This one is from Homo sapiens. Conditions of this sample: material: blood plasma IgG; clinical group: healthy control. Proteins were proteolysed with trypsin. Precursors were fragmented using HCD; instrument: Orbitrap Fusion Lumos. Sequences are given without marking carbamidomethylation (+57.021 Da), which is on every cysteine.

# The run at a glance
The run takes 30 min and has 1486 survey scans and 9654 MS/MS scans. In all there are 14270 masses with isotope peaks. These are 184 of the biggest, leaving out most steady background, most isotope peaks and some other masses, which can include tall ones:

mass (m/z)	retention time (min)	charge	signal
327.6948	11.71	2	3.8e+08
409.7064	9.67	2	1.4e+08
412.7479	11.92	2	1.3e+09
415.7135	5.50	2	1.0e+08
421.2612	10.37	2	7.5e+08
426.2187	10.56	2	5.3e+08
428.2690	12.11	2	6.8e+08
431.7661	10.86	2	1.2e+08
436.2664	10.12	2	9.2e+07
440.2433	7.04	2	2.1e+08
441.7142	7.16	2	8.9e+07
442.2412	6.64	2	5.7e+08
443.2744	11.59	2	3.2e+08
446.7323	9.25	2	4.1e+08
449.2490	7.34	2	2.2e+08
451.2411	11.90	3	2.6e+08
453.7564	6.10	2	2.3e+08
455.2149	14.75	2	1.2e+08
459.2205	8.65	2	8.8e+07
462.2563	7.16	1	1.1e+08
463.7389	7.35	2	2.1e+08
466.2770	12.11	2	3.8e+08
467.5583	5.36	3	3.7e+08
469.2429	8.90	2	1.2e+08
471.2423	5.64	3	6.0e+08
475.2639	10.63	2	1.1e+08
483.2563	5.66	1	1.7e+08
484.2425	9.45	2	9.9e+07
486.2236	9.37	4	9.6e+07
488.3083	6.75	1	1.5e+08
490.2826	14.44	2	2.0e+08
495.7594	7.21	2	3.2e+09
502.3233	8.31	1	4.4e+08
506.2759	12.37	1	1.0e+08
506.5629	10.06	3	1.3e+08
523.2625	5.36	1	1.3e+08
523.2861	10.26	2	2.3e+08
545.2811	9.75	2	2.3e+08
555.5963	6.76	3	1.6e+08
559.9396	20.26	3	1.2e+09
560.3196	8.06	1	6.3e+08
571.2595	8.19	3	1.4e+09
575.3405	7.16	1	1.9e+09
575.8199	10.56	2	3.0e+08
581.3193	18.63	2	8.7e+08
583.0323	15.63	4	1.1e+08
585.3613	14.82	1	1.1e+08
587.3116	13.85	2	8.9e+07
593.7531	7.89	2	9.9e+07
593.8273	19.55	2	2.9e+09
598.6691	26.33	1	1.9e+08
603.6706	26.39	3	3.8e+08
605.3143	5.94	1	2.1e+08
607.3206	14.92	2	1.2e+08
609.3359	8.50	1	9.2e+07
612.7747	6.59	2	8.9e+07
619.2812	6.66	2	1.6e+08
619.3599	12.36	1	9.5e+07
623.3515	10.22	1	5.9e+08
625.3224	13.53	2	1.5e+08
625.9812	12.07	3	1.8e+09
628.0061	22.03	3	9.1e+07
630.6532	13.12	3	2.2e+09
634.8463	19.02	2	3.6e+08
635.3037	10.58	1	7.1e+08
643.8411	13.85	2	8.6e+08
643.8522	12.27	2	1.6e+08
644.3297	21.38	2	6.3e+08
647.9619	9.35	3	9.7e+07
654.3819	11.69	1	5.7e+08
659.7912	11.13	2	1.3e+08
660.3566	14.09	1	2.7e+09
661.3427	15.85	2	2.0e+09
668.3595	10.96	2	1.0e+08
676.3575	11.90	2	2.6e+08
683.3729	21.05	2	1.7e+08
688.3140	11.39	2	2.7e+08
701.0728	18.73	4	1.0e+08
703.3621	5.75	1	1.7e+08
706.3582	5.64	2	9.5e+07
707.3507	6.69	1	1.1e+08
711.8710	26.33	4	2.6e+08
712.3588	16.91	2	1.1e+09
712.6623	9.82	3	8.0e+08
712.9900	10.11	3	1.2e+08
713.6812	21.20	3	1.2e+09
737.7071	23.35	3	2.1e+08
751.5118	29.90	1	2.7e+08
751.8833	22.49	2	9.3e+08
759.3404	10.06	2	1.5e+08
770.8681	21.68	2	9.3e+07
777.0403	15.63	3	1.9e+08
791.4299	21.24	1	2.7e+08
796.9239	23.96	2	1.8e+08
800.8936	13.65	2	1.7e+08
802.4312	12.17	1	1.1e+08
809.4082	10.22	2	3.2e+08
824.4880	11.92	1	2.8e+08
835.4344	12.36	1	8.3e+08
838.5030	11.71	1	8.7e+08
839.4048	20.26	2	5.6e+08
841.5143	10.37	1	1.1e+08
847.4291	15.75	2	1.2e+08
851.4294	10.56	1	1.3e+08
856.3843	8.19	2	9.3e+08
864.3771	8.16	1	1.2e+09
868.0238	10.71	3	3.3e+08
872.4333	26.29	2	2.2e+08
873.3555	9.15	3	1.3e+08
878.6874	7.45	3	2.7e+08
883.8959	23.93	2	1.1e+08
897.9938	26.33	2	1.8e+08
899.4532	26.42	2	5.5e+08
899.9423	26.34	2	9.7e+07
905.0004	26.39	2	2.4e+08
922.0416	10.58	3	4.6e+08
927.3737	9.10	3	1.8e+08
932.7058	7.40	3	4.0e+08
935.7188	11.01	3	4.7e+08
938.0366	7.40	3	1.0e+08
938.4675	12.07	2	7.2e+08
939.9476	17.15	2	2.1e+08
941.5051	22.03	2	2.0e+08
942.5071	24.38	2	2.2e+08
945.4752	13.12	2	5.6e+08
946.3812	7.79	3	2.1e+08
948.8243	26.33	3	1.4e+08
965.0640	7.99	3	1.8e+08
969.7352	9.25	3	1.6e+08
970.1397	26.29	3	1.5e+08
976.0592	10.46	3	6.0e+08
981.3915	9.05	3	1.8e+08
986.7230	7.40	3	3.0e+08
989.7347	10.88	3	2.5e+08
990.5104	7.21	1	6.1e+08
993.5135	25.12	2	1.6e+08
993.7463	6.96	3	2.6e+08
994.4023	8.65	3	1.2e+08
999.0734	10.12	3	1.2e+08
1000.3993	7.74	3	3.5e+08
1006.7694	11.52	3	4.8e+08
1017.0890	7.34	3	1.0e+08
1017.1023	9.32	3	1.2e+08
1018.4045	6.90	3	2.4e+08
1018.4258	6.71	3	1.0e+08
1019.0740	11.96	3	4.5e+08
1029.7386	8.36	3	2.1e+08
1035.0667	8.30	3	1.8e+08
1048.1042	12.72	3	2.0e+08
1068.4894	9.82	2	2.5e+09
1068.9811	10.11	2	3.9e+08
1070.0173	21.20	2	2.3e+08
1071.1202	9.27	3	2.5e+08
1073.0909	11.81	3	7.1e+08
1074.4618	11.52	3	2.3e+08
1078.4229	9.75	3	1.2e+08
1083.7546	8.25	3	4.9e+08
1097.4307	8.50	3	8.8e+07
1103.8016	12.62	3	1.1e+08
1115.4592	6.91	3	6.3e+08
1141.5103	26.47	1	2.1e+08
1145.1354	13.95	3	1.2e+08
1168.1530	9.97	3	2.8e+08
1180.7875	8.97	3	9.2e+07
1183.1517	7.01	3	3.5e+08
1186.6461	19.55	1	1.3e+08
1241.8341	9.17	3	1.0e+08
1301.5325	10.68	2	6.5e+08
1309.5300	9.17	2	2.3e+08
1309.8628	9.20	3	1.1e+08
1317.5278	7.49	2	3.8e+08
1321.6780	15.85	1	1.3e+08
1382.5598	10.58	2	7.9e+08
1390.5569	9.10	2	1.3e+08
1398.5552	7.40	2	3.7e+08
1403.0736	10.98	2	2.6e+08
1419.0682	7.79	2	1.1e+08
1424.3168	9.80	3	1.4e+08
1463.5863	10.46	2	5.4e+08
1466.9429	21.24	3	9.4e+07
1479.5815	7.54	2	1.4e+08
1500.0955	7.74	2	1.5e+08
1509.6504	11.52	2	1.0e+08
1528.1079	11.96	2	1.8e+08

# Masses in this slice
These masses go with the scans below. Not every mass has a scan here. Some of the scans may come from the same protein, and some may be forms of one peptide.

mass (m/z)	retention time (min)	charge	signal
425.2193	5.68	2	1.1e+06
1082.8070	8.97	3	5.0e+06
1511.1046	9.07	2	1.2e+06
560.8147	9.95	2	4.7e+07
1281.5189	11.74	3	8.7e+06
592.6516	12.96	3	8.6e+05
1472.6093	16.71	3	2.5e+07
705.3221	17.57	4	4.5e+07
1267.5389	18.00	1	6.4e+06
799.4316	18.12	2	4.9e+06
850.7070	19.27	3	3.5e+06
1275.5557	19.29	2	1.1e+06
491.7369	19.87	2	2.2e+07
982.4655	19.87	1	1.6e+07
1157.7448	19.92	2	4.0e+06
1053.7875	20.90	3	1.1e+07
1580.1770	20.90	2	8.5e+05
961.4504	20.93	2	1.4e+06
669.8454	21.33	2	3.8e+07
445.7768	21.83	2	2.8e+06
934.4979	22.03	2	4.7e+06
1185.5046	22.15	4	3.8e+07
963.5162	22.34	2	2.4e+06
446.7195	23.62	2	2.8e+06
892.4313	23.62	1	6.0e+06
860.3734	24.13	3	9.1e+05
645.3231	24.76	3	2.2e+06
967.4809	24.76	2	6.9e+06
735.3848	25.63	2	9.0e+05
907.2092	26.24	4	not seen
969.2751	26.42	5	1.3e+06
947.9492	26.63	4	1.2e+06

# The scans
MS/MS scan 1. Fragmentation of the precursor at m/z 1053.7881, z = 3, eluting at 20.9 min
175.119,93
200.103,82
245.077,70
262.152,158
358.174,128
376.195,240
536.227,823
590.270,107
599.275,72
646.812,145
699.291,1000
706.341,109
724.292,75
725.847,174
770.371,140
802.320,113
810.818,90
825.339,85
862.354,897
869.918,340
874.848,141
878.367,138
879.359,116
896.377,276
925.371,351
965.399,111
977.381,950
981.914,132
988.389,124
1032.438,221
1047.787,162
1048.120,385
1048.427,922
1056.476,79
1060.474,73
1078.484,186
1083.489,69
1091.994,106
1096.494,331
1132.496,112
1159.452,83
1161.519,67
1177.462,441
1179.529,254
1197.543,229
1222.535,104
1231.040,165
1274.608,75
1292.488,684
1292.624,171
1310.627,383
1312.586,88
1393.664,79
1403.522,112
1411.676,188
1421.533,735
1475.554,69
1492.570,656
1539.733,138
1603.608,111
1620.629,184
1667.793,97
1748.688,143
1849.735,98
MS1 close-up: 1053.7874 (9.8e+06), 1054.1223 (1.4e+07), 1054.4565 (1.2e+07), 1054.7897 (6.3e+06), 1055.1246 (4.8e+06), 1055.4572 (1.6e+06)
Fragment annotation: y1 = 175.12, internal-AQ = 200.10, internal-ED = 245.08, y2 = 262.15, internal-TGAQ = 358.17, y3 = 376.20, y4 = 536.23, y5 = 699.29, b8 = 724.29, y13^2 = 810.82, b9 = 825.34, y6 = 862.35, y15^2 = 874.85, b10-H2O = 878.37, b10-NH3 = 879.36, b10 = 896.38, y16^2 = 925.37, b11-H2O = 965.40, y7 = 977.38, y17^2 = 981.91, y18^2 = 1032.44, prec-H2O^3 = 1047.79, prec-NH3^3 = 1048.12, y8 = 1048.43, b12-H2O = 1078.48, b12 = 1096.49, y20^2 = 1132.50, y9-H2O = 1159.45, y9 = 1177.46, b13-H2O = 1179.53, b13 = 1197.54, y10 = 1292.49, b14-H2O = 1292.62, b14 = 1310.63, b15-H2O = 1393.66, y11-H2O = 1403.52, b15 = 1411.68, y11 = 1421.53, y12-NH3 = 1475.55, y12 = 1492.57, b17 = 1539.73, y13-NH3 = 1603.61, y13 = 1620.63, b18 = 1667.79, y15 = 1748.69, y16 = 1849.74
First choice: FSGSSSGNTASLTITGAQAEDEADYYCNSR
Certainty: 0.99

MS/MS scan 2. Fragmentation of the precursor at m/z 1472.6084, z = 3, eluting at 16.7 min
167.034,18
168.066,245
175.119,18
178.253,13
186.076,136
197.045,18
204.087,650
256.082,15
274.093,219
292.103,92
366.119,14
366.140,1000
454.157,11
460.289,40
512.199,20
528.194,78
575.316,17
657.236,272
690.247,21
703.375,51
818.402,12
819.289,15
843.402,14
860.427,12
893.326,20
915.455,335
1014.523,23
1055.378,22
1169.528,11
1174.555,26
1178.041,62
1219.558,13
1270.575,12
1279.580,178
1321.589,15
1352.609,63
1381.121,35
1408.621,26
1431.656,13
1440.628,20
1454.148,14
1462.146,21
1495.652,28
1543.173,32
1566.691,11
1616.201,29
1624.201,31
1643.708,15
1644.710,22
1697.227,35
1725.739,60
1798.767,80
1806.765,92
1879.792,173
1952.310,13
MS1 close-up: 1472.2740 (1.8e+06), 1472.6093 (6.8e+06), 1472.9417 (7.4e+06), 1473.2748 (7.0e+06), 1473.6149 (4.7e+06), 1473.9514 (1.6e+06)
Fragment annotation: ox HexNAc-2H2O = 168.07, y1 = 175.12, ox HexNAc-H2O = 186.08, ox HexNAc = 204.09, ox NeuAc-H2O = 274.09, ox NeuAc = 292.10, ox HexHexNAc = 366.14, y4 = 460.29, ox HexHexNAcFuc = 512.20, ox Hex2HexNAc = 528.19, y5 = 575.32, ox HexHexNAcNeuAc = 657.24, y6 = 703.38, y7 = 818.40, b8-NH3 = 843.40, b8 = 860.43, y8 = 915.46, y9 = 1014.52, y10 = 1174.56, Y0^2 = 1178.04, Y1^2 = 1279.58, y11 = 1321.59, Y1+Fuc^2 = 1352.61, Y2^2 = 1381.12, y12 = 1408.62, y13-CH4SO = 1431.66, b13 = 1440.63, Y2+Fuc^2 = 1454.15, Y3^2 = 1462.15, y13 = 1495.65, Y4^2 = 1543.17, y14 = 1566.69, Y5^2 = 1624.20
First choice: GLTFQQN(HexNAc4Hex5Fuc1NeuAc1)ASSM(ox)CVPDQDTAIR via the M+1 peak
Certainty: 0.90

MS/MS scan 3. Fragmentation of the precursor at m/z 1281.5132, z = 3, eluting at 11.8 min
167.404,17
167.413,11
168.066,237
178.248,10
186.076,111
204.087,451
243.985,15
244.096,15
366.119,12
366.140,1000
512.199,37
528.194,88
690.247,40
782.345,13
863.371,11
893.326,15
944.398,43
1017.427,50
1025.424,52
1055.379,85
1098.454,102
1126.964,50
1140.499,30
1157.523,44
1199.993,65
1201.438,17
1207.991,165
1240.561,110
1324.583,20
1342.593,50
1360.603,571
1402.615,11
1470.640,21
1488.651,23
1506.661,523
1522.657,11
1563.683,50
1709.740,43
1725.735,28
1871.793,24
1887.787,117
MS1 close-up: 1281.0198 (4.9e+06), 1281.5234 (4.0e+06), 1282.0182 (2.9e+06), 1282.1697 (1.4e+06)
Fragment annotation: nothing assigned
First choice: not identified

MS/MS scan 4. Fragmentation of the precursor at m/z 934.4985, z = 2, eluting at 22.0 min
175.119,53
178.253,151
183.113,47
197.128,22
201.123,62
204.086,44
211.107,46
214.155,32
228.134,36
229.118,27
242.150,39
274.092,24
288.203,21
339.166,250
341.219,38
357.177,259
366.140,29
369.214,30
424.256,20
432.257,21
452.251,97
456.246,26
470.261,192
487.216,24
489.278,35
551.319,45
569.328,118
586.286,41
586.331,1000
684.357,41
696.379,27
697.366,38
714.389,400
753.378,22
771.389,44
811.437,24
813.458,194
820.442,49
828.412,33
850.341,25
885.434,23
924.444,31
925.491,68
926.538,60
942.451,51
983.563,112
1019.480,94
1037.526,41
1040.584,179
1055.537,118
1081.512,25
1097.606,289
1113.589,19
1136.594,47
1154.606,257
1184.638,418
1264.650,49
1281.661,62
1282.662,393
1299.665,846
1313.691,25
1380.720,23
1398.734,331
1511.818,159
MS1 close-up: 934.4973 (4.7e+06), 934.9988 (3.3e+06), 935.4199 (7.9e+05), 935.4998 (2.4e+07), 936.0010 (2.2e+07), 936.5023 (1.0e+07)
Fragment annotation: nothing assigned
First choice: unassigned

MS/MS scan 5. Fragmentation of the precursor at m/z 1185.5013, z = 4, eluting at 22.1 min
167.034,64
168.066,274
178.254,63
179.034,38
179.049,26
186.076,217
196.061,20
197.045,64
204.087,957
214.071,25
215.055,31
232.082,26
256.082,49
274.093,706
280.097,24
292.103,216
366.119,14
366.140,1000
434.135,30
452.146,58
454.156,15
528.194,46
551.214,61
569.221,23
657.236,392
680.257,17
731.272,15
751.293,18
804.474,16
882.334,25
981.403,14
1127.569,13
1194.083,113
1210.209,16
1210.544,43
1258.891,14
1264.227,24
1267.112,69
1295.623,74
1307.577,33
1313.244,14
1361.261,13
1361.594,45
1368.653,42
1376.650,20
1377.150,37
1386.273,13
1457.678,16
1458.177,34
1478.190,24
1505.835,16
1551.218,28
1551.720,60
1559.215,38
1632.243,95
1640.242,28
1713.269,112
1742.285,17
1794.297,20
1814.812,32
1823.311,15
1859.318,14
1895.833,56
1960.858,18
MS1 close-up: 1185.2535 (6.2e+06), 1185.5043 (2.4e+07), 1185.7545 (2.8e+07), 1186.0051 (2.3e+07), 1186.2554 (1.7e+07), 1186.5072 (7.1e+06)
Fragment annotation: nothing assigned
First choice: not identified

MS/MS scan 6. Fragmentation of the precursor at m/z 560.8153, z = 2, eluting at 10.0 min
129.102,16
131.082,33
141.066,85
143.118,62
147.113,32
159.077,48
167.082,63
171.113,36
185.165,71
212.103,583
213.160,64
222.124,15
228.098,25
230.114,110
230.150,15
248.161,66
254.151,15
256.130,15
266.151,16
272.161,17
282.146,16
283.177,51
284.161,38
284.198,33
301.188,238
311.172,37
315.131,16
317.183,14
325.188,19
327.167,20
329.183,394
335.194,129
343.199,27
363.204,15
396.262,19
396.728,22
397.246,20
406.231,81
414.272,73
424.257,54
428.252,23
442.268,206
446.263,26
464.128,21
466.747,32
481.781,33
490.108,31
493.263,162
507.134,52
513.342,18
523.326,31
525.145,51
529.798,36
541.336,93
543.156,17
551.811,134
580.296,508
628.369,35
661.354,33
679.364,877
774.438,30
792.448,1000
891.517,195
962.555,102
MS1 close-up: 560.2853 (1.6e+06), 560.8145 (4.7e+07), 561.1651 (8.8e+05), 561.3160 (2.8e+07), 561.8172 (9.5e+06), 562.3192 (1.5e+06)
Fragment annotation: nothing assigned
First choice: no peptide assigned

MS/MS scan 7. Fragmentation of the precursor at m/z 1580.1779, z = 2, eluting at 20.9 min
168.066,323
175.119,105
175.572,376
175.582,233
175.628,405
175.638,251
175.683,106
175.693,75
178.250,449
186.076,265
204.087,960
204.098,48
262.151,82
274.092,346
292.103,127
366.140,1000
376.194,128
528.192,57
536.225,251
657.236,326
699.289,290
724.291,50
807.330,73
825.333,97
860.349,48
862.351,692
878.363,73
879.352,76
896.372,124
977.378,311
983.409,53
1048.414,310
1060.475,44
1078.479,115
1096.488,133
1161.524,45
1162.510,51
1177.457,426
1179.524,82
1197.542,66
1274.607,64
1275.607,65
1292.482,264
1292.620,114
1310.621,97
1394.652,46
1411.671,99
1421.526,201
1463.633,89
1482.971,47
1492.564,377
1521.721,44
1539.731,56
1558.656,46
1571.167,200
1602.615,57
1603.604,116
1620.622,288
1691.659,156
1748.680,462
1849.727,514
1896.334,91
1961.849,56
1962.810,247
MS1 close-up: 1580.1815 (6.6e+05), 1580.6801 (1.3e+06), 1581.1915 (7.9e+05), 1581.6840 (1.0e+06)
The same neutral mass as scan 1, at another charge and at about the same time. The peaks in common include scan 1's y8, y9, y10, y11, y12, y13, y15 and y16.
Fragment annotation: y1 = 175.12, y2 = 262.15, y3 = 376.19, y4 = 536.23, y5 = 699.29, b8 = 724.29, b9-H2O = 807.33, b9 = 825.33, y6 = 862.35, b10-H2O = 878.36, b10-NH3 = 879.35, b10 = 896.37, y7 = 977.38, b11 = 983.41, y8 = 1048.41, b12-H2O = 1078.48, b12 = 1096.49, y9 = 1177.46, b13-H2O = 1179.52, b13 = 1197.54, y10 = 1292.48, b14-H2O = 1292.62, b14 = 1310.62, b15-NH3 = 1394.65, b15 = 1411.67, y11 = 1421.53, y12 = 1492.56, b17-H2O = 1521.72, b17 = 1539.73, prec-H2O^2 = 1571.17, y13-H2O = 1602.62, y13-NH3 = 1603.60, y13 = 1620.62, y14 = 1691.66, y15 = 1748.68, y16 = 1849.73, y17 = 1962.81
First choice: FSGSSSGNTASLTITGAQAEDEADYYCNSR
Certainty: 0.99

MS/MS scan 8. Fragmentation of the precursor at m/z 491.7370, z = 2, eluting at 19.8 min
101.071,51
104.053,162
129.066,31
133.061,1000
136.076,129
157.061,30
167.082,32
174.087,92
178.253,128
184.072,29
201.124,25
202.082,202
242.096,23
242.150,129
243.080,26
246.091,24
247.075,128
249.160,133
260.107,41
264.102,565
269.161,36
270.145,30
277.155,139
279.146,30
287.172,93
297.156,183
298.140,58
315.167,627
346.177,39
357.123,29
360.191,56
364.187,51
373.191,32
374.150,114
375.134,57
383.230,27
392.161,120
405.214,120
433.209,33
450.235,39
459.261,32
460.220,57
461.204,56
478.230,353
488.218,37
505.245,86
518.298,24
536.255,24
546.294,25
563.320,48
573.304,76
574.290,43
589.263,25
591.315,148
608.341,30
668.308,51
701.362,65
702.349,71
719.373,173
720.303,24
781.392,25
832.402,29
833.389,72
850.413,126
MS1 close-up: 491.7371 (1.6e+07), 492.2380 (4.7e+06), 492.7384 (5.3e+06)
Fragment annotation: immonium Q = 101.07, immonium M = 104.05, y1 = 133.06, immonium Y = 136.08, a2 = 174.09, b2-H2O = 184.07, internal-SL = 201.12, b2 = 202.08, internal-LQ = 242.15, y2-H2O = 246.09, y2-NH3 = 247.08, internal-LY-CO = 249.16, internal-QM = 260.11, y2 = 264.10, internal-LY = 277.16, a3 = 287.17, b3-H2O = 297.16, b3-NH3 = 298.14, b3 = 315.17, internal-SLY-H2O = 346.18, internal-SLY = 364.19, internal-LQM = 373.19, y3-H2O = 374.15, y3-NH3 = 375.13, y3 = 392.16, internal-YLQ = 405.21, a4 = 450.24, b4-H2O = 460.22, b4-NH3 = 461.20, b4 = 478.23, y4-NH3 = 488.22, y4 = 505.25, internal-LYLQ = 518.30, internal-YLQM = 536.26, a5 = 563.32, b5-H2O = 573.30, b5-NH3 = 574.29, b5 = 591.32, y5 = 668.31, b6-H2O = 701.36, b6-NH3 = 702.35, b6 = 719.37, y6 = 781.39, b7-H2O = 832.40, b7-NH3 = 833.39, b7 = 850.41
First choice: NSLYLQMN
Certainty: 0.99

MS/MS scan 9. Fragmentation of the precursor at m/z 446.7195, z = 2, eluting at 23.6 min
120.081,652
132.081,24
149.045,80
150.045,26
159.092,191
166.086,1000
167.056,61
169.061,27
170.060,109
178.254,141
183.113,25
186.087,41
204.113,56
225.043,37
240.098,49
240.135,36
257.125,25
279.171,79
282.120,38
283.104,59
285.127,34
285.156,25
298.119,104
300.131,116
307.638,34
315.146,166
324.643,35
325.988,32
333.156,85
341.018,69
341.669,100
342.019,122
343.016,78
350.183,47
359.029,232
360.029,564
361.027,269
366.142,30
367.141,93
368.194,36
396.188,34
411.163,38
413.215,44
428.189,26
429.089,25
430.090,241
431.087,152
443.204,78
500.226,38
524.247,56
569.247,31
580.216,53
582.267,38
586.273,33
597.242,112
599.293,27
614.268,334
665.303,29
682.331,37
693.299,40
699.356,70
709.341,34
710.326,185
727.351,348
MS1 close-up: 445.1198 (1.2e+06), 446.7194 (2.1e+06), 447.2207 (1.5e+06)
Fragment annotation: immonium F = 120.08, immonium W = 159.09, y1 = 166.09, internal-QG = 186.09, internal-QQ = 257.13, y2 = 279.17, internal-GNI = 285.16, b2-NH3 = 298.12, internal-QGN = 300.13, b2 = 315.15, internal-QGNI = 413.22, internal-QQGN = 428.19, b3 = 443.20, b4 = 500.23, a5 = 586.27, b5-NH3 = 597.24, b5 = 614.27, a6 = 699.36, b6-H2O = 709.34, b6-NH3 = 710.33, b6 = 727.35
First choice: WQQGNIF
Certainty: 0.95

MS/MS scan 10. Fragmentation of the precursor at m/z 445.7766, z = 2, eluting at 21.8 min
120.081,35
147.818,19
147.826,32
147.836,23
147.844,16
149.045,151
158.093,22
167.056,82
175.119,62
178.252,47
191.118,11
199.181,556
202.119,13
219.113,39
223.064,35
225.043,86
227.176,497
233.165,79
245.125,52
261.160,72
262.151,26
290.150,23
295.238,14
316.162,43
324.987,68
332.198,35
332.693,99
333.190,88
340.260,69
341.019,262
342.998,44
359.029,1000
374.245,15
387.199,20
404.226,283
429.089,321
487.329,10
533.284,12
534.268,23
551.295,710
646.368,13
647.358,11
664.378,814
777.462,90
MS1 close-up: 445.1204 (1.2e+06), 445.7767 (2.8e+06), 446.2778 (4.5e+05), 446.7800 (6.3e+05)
Fragment annotation: nothing assigned
First choice: unknown

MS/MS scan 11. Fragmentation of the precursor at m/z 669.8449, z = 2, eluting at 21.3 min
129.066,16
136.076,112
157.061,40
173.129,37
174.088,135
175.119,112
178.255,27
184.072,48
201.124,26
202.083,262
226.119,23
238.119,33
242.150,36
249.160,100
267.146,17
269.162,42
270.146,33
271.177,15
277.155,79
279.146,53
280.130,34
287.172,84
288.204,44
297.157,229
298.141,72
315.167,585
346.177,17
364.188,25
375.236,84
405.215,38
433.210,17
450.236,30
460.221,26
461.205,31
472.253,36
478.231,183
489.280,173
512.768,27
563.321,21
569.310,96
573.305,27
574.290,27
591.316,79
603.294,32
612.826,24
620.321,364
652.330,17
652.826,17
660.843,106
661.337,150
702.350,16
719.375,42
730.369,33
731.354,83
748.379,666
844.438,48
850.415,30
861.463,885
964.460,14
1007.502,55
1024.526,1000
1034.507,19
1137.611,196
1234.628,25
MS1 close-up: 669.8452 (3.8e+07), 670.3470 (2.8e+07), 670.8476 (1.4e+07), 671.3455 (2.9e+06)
Against scan 8, the neutral mass is about 356.22 Da heavier. Shared peaks include scan 8's b2, b3, b4, b5, b6 and b7. Shifted by that mass: scan 8's y1 to 489.28 (y4 here), y2 to 620.32 (y5 here), y3 to 748.38 (y6 here), y4 to 861.46 (y7 here), y5 to 1024.53 (y8 here).
Fragment annotation: immonium Y = 136.08, internal-SL-CO = 173.13, a2 = 174.09, y1 = 175.12, b2-H2O = 184.07, internal-SL = 201.12, b2 = 202.08, internal-LQ = 242.15, internal-LY-CO = 249.16, y2-NH3 = 271.18, internal-LY = 277.16, a3 = 287.17, y2 = 288.20, b3-H2O = 297.16, b3-NH3 = 298.14, b3 = 315.17, internal-SLY-H2O = 346.18, internal-SLY = 364.19, y3 = 375.24, internal-YLQ = 405.22, a4 = 450.24, b4-H2O = 460.22, b4-NH3 = 461.21, y4-NH3 = 472.25, b4 = 478.23, y4 = 489.28, y8^2 = 512.77, a5 = 563.32, y9^2 = 569.31, b5-H2O = 573.31, b5-NH3 = 574.29, b5 = 591.32, y5-NH3 = 603.29, y10^2 = 612.83, y5 = 620.32, prec-H2O^2 = 660.84, prec-NH3^2 = 661.34, b6-NH3 = 702.35, b6 = 719.38, y6-H2O = 730.37, y6-NH3 = 731.35, y6 = 748.38, y7-NH3 = 844.44, b7 = 850.42, y7 = 861.46, b8 = 964.46, y8-NH3 = 1007.50, y8 = 1024.53, y9 = 1137.61
First choice: NSLYLQMNSLR
Certainty: 0.99

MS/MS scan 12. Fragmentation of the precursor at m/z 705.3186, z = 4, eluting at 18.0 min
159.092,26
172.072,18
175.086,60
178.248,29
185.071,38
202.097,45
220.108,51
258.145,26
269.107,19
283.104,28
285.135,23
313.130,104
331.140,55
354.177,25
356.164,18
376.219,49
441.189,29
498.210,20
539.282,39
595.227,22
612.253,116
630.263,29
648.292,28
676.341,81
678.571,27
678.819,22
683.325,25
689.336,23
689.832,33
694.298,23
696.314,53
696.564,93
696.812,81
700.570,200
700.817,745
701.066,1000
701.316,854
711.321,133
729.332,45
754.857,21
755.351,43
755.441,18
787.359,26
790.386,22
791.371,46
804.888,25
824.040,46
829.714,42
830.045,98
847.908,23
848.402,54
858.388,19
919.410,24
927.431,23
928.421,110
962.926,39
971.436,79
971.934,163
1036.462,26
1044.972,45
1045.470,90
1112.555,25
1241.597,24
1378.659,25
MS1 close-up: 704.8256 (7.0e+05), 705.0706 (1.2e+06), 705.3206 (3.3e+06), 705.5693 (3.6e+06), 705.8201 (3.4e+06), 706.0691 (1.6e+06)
Fragment annotation: immonium W = 159.09, internal-GN = 172.07, a1 = 175.09, y2-NH3 = 258.15, internal-MH = 269.11, b2-H2O = 313.13, b2 = 331.14, y3 = 376.22, y4 = 539.28, y5 = 676.34, y11^2 = 689.34, y11^2 M+1 = 689.83, prec-H2O^4 = 700.82, prec-NH3^4 = 701.07, prec-NH3^4 M+1 = 701.32, y12^2 = 754.86, y6 = 790.39, y21^3 = 830.05, y14^2 = 847.91, y15-NH3^2 = 919.41, y16-NH3^2 = 962.93, y16^2 = 971.44, y16^2 M+1 = 971.93, y17-NH3^2 = 1036.46, y17^2 = 1044.97, y17^2 M+1 = 1045.47
First choice: W(ox)QEGNVFSCSVMHEALHNHYTQK
Certainty: 0.75
Not ruled out: another sequence or form (prob. 0.25)

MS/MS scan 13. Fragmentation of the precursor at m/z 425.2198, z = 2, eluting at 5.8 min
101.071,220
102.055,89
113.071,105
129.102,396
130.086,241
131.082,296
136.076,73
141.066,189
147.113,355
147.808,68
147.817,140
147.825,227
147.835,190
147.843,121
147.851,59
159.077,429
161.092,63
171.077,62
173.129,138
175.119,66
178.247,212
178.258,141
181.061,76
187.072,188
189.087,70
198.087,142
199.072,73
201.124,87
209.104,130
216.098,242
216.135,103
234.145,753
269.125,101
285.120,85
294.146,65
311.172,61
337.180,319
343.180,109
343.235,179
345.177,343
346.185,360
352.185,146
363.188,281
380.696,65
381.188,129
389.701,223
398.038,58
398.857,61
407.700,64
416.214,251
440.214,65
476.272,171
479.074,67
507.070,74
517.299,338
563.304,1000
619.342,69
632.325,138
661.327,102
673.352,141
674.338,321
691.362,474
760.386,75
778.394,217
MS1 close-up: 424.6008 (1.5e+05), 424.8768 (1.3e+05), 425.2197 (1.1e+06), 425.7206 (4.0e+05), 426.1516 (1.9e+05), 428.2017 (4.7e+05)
Fragment annotation: immonium Q = 101.07, a2 = 131.08, b2-H2O = 141.07, b2 = 159.08, y2-H2O = 201.12, b3-H2O = 269.13, y4-H2O = 345.18, y4 = 363.19, prec-H2O^2 = 416.21, y5 = 476.27, y6 = 563.30, y7-H2O = 673.35, y7-NH3 = 674.34, y7 = 691.36, y8-H2O = 760.39, y8 = 778.39
First choice: ASQSIGSSL
Certainty: 0.90

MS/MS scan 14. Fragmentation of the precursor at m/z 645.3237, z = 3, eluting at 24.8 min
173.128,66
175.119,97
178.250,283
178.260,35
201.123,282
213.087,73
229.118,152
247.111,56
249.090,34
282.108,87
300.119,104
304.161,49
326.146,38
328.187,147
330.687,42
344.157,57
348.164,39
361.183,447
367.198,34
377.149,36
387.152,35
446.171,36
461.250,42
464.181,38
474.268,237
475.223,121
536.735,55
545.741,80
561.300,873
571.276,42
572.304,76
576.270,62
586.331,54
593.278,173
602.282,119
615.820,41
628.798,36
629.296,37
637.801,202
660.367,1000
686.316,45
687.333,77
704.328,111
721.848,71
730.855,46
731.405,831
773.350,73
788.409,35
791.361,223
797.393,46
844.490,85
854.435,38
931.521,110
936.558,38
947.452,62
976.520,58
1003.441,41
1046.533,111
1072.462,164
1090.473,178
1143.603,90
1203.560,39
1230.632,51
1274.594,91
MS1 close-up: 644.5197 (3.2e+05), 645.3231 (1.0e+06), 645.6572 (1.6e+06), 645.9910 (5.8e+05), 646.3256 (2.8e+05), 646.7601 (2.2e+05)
Fragment annotation: y1 = 175.12, a2 = 201.12, internal-PD = 213.09, b2 = 229.12, internal-VM(ox) = 247.11, internal-M(ox)T = 249.09, internal-SPD-H2O = 282.11, internal-SPD = 300.12, y2 = 304.16, b3 = 328.19, y6^2 = 330.69, y3-NH3 = 344.16, y3 = 361.18, internal-M(ox)TQ = 377.15, internal-SPDS = 387.15, internal-M(ox)TQS = 464.18, y4 = 474.27, b4 = 475.22, y5 = 561.30, y11^2 = 572.30, b5 = 576.27, y12^2 = 615.82, y6 = 660.37, b6-H2O = 686.32, b6 = 704.33, y7 = 731.41, b7-H2O = 773.35, b7 = 791.36, y8 = 844.49, y9 = 931.52, b9 = 1003.44, b10-H2O = 1072.46, b10 = 1090.47, y11 = 1143.60, b11 = 1203.56, y12 = 1230.63, b12 = 1274.59
First choice: DIVM(ox)TQSPDSLAVSLGER
Certainty: 0.99

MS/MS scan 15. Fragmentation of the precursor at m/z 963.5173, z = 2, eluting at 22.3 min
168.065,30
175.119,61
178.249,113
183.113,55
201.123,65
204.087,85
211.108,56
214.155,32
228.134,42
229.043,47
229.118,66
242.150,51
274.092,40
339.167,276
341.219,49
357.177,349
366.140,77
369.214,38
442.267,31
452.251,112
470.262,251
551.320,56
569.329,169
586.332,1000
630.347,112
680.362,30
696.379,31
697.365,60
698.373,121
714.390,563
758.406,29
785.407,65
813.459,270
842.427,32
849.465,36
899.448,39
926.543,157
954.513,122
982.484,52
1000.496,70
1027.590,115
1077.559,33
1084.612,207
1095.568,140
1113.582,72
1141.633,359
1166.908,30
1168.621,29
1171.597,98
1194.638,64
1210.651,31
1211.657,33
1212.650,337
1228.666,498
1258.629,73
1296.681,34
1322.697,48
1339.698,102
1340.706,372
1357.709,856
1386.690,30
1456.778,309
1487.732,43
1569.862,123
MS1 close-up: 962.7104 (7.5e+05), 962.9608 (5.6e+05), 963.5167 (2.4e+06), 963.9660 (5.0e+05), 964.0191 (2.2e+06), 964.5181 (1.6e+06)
Fragment annotation: nothing assigned
First choice: not identified

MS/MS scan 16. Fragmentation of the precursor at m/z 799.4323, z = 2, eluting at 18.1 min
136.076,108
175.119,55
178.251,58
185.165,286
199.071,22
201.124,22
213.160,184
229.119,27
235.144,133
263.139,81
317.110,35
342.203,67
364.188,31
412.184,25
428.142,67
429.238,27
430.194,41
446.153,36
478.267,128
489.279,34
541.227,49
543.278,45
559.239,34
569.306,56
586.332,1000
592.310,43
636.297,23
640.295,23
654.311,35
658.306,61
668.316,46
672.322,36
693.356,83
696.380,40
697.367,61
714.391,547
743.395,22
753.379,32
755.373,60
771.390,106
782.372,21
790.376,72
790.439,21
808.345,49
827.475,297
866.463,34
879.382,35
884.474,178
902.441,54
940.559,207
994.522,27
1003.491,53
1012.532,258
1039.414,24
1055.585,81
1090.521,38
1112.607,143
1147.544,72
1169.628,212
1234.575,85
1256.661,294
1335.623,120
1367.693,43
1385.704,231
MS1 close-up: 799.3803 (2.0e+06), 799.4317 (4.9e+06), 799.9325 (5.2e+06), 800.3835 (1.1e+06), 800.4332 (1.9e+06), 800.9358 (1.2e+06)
Fragment annotation: y1 = 175.12, a2 = 185.17, internal-SL = 201.12, b2 = 213.16, internal-VE = 229.12, b3 = 342.20, b4 = 429.24, y5 = 489.28, y6-NH3 = 569.31, y6 = 586.33, b7-H2O = 654.31, b7 = 672.32, y14^2 = 693.36, y7-H2O = 696.38, y7-NH3 = 697.37, y7 = 714.39, a8 = 743.40, b8-H2O = 753.38, b8 = 771.39, y8 = 827.48, b9-H2O = 866.46, b9 = 884.47, b10-H2O = 994.52, b10 = 1012.53, y11 = 1112.61, y12 = 1169.63, y13 = 1256.66, y14-H2O = 1367.69, y14 = 1385.70
First choice: LVESGEGVLQPGGSLR
Certainty: 0.50
Not ruled out: LVESGEGLVQPGGSLR (prob. 0.20); LVESGGELVQPGGSLR (prob. 0.05); another sequence or form (prob. 0.25)

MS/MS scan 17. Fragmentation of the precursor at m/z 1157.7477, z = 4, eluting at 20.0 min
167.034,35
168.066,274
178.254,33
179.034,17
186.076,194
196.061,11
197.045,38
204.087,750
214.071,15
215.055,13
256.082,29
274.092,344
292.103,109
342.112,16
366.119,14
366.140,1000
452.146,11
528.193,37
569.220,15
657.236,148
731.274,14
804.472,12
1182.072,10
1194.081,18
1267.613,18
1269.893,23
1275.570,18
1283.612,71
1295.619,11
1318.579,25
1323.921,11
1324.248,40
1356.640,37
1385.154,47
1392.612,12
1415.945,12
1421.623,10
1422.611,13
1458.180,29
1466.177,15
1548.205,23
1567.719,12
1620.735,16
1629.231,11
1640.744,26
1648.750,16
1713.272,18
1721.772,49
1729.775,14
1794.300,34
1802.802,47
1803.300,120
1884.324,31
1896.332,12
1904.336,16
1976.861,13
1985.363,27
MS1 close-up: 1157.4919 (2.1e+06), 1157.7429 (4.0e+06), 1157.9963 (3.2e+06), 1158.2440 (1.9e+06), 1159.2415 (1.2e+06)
Fragment annotation: nothing assigned
First choice: unknown

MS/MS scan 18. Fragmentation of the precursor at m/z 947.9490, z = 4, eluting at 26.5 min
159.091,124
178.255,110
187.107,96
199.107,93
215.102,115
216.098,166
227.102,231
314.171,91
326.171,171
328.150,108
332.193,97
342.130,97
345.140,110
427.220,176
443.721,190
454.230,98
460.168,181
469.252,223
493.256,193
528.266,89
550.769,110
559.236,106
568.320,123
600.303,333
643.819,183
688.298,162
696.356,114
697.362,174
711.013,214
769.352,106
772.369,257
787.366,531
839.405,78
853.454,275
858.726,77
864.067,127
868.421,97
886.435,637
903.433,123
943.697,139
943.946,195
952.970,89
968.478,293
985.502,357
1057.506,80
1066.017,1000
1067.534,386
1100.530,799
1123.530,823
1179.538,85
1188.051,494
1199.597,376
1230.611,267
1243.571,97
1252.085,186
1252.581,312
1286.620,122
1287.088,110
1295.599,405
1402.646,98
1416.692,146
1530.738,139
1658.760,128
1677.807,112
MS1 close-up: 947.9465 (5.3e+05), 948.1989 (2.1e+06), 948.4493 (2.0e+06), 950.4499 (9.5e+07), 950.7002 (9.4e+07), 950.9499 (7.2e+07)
Fragment annotation: immonium W = 159.09, internal-VS = 187.11, b2 = 199.11, internal-VD = 215.10, internal-SQ = 216.10, internal-PE = 227.10, internal-VVD = 314.17, internal-PEV = 326.17, b3 = 328.15, y3 = 332.19, internal-EDP = 342.13, internal-SQE = 345.14, b4 = 427.22, internal-PEVQ = 454.23, internal-SQED = 460.17, y4 = 469.25, b5 = 528.27, y5 = 568.32, b6 = 688.30, y6 = 697.36, y18^3 = 711.01, b7-H2O = 769.35, b7 = 787.37, y14^2 = 839.41, y8 = 853.45, y22^3 = 864.07, b8-H2O = 868.42, b8 = 886.44, y15^2 = 903.43, prec-NH3^4 = 943.70, prec-NH3^4 M+1 = 943.95, y16^2 = 952.97, y9 = 968.48, b9 = 985.50, y18-NH3^2 = 1057.51, y18^2 = 1066.02, b10 = 1100.53, y19^2 = 1123.53, y20-NH3^2 = 1179.54, y20^2 = 1188.05, b11 = 1199.60, y11 = 1230.61, y21-NH3^2 = 1243.57, y21^2 = 1252.09, y21^2 M+1 = 1252.58, b12 = 1286.62, y22-NH3^2 = 1287.09, y22^2 = 1295.60, y24^2 = 1402.65, y12 = 1416.69, y13 = 1530.74, b15 = 1658.76, y14 = 1677.81
First choice: TPEVTCVVVDVSQEDPEVQFNWYVDGVEVHNAK
Certainty: 0.65
Not ruled out: PTEVTCVVVDVSQEDPEVQFNWYVDGVEVHNAK (prob. 0.35)

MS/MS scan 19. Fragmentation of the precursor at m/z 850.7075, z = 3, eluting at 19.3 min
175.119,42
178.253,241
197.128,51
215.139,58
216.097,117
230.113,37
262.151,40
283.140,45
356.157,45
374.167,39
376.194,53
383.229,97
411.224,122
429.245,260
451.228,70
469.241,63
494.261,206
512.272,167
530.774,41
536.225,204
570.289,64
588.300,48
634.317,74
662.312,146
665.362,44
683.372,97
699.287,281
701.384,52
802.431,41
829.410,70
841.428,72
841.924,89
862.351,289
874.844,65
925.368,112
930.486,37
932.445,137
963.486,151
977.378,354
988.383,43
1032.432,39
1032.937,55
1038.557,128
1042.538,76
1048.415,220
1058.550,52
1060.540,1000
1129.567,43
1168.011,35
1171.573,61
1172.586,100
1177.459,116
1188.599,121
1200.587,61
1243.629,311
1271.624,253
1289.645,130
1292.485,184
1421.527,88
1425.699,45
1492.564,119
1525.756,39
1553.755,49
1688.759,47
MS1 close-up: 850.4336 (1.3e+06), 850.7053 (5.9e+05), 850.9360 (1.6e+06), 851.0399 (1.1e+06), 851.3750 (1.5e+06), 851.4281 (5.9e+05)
Against scan 7, the neutral mass is about 609.24 Da lighter. The peaks in common include that scan's y5, y6, y7, y8, y9, y10, y11 and y12. Moved by the same mass: that scan's b9 to 216.10 (b2 here), b11 to 374.17 (b4 here), b13 to 588.30 (b6 here), b14 to 701.38 (b7 here), b15 to 802.43 (b8 here).
Fragment annotation: y1 = 175.12, internal-LT-H2O = 197.13, internal-LT = 215.14, b2 = 216.10, internal-TGA = 230.11, y2 = 262.15, b4-H2O = 356.16, b4 = 374.17, y3 = 376.19, b5-H2O = 469.24, y4 = 536.23, b6-H2O = 570.29, b6 = 588.30, b7-H2O = 683.37, y5 = 699.29, b7 = 701.38, b8 = 802.43, y6 = 862.35, y15^2 = 874.84, y16^2 = 925.37, b10 = 930.49, y7 = 977.38, y18^2 = 1032.43, y18^2 M+1 = 1032.94, y8 = 1048.42, b11 = 1058.55, y21^2 = 1168.01, y9 = 1177.46, y10 = 1292.49, y11 = 1421.53, y12 = 1492.56, b17 = 1688.76
First choice: NTASLTITGAQAEDEADYYCNSR
Certainty: 0.99

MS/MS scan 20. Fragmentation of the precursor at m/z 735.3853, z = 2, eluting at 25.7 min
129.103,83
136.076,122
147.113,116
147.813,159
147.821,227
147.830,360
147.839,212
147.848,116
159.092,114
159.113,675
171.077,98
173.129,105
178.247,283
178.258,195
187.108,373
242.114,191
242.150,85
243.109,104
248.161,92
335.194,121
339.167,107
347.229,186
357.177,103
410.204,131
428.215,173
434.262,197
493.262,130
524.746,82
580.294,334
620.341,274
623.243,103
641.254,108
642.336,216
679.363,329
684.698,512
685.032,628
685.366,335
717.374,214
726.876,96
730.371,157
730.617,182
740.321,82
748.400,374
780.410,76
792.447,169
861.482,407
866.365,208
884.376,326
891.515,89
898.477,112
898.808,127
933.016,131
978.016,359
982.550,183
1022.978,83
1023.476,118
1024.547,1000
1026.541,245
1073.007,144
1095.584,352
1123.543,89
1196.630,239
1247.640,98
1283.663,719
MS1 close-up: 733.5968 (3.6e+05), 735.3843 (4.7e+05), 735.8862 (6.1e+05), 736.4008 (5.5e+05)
Fragment annotation: y1-H2O = 129.10, immonium Y = 136.08, y1 = 147.11, a2 = 159.11, b2 = 187.11, y3 = 347.23, b4-H2O = 357.18, b5-H2O = 428.22, y5 = 620.34, y11^2 = 642.34, prec-NH3^2 = 726.88, y6 = 748.40, y7 = 861.48, y8 = 1024.55, y9 = 1095.58, b10 = 1123.54, y10 = 1196.63, y11 = 1283.66
First choice: SVSTAYLQICSLK
Certainty: 0.99

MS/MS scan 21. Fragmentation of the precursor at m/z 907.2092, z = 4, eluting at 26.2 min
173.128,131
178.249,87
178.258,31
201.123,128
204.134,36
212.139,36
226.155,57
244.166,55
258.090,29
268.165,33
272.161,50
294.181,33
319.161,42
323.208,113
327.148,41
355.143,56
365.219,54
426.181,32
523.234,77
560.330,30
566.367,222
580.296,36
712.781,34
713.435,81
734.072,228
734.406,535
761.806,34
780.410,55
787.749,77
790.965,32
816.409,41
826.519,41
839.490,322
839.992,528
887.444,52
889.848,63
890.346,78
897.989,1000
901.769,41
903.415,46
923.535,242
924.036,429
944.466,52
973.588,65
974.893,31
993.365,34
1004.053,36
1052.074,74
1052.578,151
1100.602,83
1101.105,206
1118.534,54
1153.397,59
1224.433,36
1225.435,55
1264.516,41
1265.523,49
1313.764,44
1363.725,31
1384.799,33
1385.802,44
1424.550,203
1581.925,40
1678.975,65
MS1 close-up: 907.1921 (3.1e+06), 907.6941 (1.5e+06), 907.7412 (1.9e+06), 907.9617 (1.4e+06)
Fragment annotation: nothing assigned
First choice: none found

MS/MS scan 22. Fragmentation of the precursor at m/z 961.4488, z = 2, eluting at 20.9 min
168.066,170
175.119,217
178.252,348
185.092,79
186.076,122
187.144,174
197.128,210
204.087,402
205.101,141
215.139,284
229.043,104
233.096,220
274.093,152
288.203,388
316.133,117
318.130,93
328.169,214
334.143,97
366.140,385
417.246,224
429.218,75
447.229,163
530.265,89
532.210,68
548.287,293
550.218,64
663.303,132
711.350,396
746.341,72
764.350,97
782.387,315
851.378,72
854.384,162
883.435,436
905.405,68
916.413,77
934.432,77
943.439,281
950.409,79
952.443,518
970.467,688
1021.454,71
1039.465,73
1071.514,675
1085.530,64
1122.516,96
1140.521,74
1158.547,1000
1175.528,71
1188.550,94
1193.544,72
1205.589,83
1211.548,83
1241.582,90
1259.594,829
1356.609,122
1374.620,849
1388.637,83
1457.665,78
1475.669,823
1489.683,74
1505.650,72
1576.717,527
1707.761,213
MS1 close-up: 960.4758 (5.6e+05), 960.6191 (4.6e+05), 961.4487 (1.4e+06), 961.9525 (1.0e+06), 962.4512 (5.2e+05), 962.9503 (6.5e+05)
Fragment annotation: nothing assigned
First choice: no confident match

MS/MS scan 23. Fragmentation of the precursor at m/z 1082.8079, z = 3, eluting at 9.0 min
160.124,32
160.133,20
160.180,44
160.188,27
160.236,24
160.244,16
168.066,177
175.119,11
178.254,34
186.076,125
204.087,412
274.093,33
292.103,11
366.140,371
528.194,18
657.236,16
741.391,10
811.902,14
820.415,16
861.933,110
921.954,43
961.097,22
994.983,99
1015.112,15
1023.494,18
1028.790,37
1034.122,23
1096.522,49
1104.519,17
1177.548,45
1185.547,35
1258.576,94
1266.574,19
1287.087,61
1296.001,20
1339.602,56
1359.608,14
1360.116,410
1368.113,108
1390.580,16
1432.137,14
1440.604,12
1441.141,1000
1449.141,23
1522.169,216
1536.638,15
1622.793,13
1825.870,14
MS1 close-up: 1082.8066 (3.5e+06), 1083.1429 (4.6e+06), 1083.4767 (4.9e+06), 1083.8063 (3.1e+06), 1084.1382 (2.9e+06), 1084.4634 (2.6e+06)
Fragment annotation: nothing assigned
First choice: unknown

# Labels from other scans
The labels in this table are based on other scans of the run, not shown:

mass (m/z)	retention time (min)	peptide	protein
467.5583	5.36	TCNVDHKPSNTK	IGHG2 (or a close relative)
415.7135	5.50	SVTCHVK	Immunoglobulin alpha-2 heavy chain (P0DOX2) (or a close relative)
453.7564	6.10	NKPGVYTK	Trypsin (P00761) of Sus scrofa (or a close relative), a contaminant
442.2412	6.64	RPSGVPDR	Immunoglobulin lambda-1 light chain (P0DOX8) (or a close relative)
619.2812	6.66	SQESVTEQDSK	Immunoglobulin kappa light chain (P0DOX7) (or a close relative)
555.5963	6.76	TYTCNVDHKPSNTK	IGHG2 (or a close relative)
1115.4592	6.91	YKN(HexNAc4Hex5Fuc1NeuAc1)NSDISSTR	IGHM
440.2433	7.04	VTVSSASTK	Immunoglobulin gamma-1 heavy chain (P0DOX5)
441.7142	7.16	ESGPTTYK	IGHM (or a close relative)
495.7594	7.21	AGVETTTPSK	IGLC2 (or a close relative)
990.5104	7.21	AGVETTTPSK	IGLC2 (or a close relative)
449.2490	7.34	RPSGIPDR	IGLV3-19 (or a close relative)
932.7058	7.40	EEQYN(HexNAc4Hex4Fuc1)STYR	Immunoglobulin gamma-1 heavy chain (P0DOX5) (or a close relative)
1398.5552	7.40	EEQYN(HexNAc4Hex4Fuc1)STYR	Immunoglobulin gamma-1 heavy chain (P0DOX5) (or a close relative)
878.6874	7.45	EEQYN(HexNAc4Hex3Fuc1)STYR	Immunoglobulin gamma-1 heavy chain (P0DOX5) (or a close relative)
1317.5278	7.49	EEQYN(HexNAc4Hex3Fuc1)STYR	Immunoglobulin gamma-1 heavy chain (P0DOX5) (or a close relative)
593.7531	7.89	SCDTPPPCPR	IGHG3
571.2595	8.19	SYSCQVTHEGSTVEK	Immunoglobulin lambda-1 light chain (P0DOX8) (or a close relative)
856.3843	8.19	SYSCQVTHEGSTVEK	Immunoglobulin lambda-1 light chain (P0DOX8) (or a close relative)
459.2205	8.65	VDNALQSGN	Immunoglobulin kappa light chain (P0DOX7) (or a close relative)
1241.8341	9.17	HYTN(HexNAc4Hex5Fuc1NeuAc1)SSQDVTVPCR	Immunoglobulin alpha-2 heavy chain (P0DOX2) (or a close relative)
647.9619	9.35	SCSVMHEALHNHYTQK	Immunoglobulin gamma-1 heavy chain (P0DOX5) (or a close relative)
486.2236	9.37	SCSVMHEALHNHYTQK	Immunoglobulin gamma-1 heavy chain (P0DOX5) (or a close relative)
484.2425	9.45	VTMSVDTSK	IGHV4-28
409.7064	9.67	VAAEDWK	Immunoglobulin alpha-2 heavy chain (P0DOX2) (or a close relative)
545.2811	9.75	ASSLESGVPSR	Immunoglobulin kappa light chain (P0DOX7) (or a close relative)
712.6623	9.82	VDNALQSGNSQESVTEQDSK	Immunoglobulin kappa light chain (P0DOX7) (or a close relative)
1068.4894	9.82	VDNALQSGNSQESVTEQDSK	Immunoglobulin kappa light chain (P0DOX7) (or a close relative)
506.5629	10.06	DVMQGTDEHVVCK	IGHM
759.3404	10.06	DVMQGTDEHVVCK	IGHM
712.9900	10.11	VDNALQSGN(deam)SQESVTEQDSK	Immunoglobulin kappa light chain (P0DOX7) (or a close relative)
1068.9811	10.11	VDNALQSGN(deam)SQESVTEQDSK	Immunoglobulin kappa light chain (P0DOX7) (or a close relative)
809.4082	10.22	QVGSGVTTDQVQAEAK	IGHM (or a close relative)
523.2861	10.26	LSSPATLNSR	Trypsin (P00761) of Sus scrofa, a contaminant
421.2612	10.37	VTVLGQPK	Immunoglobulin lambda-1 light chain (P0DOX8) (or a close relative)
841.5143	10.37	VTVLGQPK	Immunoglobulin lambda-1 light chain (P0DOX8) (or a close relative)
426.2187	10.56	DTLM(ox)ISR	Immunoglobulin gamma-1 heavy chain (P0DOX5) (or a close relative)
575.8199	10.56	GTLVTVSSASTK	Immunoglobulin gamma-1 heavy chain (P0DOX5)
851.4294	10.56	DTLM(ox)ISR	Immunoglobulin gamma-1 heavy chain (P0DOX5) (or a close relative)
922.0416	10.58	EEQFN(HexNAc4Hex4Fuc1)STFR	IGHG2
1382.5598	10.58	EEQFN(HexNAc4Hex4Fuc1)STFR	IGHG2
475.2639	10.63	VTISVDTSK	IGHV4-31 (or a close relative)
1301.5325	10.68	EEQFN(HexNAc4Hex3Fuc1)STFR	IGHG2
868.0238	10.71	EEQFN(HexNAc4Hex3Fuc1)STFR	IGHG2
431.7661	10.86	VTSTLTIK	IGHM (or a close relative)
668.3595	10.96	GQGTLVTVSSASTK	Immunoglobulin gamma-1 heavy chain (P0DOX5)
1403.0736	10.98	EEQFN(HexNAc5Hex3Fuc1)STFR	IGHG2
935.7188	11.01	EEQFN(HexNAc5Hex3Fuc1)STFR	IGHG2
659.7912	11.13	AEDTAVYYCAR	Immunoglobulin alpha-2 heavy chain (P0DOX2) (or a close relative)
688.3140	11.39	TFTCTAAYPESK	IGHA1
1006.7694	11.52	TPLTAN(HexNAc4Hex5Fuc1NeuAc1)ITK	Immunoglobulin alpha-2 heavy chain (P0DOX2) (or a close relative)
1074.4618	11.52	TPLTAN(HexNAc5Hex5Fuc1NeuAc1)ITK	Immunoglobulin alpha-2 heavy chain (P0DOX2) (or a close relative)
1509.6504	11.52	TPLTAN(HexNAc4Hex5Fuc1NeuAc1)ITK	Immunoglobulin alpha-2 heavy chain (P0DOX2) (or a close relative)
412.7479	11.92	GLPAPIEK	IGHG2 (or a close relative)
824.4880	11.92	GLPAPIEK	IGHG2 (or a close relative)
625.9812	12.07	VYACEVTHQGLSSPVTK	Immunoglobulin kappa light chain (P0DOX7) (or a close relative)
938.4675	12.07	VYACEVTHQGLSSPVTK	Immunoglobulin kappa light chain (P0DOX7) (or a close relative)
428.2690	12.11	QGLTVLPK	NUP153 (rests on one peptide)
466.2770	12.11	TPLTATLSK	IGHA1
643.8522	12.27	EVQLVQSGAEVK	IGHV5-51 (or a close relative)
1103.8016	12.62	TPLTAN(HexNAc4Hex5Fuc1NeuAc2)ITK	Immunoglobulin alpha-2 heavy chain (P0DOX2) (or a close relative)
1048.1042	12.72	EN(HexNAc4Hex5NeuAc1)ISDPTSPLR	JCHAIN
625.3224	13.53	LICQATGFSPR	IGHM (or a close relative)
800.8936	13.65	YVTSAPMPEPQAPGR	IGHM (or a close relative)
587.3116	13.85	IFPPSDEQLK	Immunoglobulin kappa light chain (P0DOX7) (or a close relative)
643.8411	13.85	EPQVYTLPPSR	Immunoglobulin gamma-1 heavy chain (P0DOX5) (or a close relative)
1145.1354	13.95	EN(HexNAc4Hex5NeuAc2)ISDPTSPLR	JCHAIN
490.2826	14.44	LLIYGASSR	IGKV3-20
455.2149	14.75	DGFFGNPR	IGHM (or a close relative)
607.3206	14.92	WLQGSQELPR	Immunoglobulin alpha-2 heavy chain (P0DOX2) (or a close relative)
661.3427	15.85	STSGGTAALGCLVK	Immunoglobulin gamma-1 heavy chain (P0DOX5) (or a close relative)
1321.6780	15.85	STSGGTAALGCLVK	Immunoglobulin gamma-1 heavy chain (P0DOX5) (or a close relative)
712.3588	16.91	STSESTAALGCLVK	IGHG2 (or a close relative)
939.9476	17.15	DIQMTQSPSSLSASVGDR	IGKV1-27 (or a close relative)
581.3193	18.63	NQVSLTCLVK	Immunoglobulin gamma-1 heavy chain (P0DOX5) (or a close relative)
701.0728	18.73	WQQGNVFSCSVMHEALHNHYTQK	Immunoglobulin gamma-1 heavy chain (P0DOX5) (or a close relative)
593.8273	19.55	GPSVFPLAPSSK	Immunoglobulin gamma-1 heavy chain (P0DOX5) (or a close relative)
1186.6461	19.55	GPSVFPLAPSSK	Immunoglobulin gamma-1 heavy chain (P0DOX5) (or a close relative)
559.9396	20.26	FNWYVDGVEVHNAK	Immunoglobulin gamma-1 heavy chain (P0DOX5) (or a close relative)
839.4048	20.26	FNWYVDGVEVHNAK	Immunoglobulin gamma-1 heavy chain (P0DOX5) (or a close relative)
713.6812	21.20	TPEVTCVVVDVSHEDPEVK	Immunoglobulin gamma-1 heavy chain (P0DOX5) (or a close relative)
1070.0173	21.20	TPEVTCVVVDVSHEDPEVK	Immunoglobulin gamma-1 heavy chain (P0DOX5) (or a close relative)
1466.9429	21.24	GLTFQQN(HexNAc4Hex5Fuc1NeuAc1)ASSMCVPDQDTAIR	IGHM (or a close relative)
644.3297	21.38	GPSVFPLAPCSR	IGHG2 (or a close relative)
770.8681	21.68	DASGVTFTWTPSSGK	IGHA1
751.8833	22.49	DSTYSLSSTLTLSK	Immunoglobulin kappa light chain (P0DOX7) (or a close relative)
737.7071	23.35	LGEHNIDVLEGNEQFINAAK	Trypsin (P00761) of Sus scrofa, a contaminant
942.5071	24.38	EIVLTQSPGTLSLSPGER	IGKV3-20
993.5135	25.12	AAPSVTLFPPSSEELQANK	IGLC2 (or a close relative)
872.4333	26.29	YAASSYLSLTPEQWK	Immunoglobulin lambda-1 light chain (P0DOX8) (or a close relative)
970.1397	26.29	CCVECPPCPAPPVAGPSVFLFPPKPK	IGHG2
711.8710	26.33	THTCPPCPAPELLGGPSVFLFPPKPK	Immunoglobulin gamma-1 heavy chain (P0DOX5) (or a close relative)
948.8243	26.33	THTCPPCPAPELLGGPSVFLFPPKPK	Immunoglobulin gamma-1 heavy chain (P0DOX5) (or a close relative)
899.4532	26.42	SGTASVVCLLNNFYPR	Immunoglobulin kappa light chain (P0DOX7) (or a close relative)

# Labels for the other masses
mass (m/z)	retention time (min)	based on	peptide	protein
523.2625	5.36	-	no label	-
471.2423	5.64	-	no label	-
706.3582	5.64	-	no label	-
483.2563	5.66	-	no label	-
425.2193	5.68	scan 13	ASQSIGSSL	IGKV6D-21 (or a close relative)
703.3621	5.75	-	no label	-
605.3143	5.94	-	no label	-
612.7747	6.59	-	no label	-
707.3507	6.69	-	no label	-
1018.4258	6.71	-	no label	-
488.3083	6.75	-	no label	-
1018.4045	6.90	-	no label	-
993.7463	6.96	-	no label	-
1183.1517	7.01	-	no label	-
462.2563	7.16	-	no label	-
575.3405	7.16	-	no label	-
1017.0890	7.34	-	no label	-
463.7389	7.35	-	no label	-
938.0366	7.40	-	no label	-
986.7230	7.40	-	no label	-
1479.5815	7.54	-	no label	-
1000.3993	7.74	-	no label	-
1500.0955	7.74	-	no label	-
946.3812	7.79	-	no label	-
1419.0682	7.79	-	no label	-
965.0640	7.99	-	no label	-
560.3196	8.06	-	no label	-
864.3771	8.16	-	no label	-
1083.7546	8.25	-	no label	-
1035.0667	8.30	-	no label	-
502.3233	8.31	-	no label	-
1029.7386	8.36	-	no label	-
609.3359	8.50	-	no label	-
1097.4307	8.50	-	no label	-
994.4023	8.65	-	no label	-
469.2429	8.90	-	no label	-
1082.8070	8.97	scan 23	no label	-
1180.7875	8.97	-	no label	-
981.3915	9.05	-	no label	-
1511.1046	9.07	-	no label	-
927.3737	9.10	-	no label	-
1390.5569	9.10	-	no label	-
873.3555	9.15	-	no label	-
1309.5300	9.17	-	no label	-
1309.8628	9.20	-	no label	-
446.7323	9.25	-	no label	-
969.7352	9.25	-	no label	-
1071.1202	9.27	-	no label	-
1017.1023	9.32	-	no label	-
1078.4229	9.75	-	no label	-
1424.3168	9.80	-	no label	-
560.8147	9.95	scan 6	no label	-
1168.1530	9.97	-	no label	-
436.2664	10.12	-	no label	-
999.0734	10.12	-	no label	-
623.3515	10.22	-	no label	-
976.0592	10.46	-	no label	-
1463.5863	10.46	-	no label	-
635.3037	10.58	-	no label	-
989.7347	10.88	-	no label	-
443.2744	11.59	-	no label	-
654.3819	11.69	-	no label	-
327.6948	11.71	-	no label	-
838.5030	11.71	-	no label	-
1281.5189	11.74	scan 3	no label	-
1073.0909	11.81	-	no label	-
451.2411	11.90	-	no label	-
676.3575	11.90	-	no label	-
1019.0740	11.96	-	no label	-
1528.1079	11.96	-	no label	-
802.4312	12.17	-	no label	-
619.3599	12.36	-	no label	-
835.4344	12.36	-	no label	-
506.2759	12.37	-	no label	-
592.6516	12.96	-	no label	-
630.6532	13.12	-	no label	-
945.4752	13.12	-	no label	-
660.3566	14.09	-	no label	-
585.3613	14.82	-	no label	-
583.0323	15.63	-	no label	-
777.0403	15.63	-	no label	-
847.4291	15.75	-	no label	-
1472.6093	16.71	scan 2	GLTFQQN(HexNAc4Hex5Fuc1NeuAc1)ASSM(ox)CVPDQDTAIR via the M+1 peak	IGHM (or a close relative)
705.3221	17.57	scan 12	W(ox)QEGNVFSCSVMHEALHNHYTQK (uncertain)	IGHG4, if the peptide is right
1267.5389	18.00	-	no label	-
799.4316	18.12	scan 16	LVESGEGVLQPGGSLR (only a guess)	-
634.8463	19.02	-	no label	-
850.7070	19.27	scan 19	NTASLTITGAQAEDEADYYCNSR	IGLV3-19
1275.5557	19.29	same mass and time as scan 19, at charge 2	NTASLTITGAQAEDEADYYCNSR	IGLV3-19
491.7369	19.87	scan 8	NSLYLQMN	IGHV3-7 (or a close relative)
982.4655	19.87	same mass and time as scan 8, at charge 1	NSLYLQMN	IGHV3-7 (or a close relative)
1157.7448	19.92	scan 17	no label	-
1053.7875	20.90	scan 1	FSGSSSGNTASLTITGAQAEDEADYYCNSR	IGLV3-19
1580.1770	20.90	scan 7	FSGSSSGNTASLTITGAQAEDEADYYCNSR	IGLV3-19
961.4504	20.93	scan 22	no label	-
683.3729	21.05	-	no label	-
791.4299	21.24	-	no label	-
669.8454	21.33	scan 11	NSLYLQMNSLR	IGHV3-7 (or a close relative)
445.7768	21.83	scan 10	no label	-
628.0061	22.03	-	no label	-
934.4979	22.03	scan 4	no label	-
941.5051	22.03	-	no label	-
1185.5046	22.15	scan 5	no label	-
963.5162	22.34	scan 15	no label	-
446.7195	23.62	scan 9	WQQGNIF	IGHG3
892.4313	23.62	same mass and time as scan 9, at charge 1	WQQGNIF	IGHG3
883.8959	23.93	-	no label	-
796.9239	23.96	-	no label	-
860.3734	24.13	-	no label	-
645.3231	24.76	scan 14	DIVM(ox)TQSPDSLAVSLGER	IGKV4-1
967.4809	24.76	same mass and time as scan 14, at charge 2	DIVM(ox)TQSPDSLAVSLGER	IGKV4-1
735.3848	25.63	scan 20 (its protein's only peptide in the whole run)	SVSTAYLQICSLK	IGHV7-4-1 (rests on one peptide)
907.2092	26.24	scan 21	no label	-
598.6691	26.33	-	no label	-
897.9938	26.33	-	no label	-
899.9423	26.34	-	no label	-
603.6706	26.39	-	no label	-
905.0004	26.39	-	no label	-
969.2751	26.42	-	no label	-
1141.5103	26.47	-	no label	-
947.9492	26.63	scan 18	TPEVTCVVVDVSQEDPEVQFNWYVDGVEVHNAK (uncertain)	IGHG4, if the peptide is right
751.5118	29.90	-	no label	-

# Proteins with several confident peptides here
- Scans 1, 7 and 19: 2 peptides of Immunoglobulin lambda variable 3-19 (IGLV3-19, P01714). These scans cover residues 80-109 of its 112 residues.
- Scans 8 and 11: 2 peptides of Immunoglobulin heavy variable 3-7 (IGHV3-7, P01780). These scans cover residues 96-106 of its 117 residues. Each could also come from a close relative.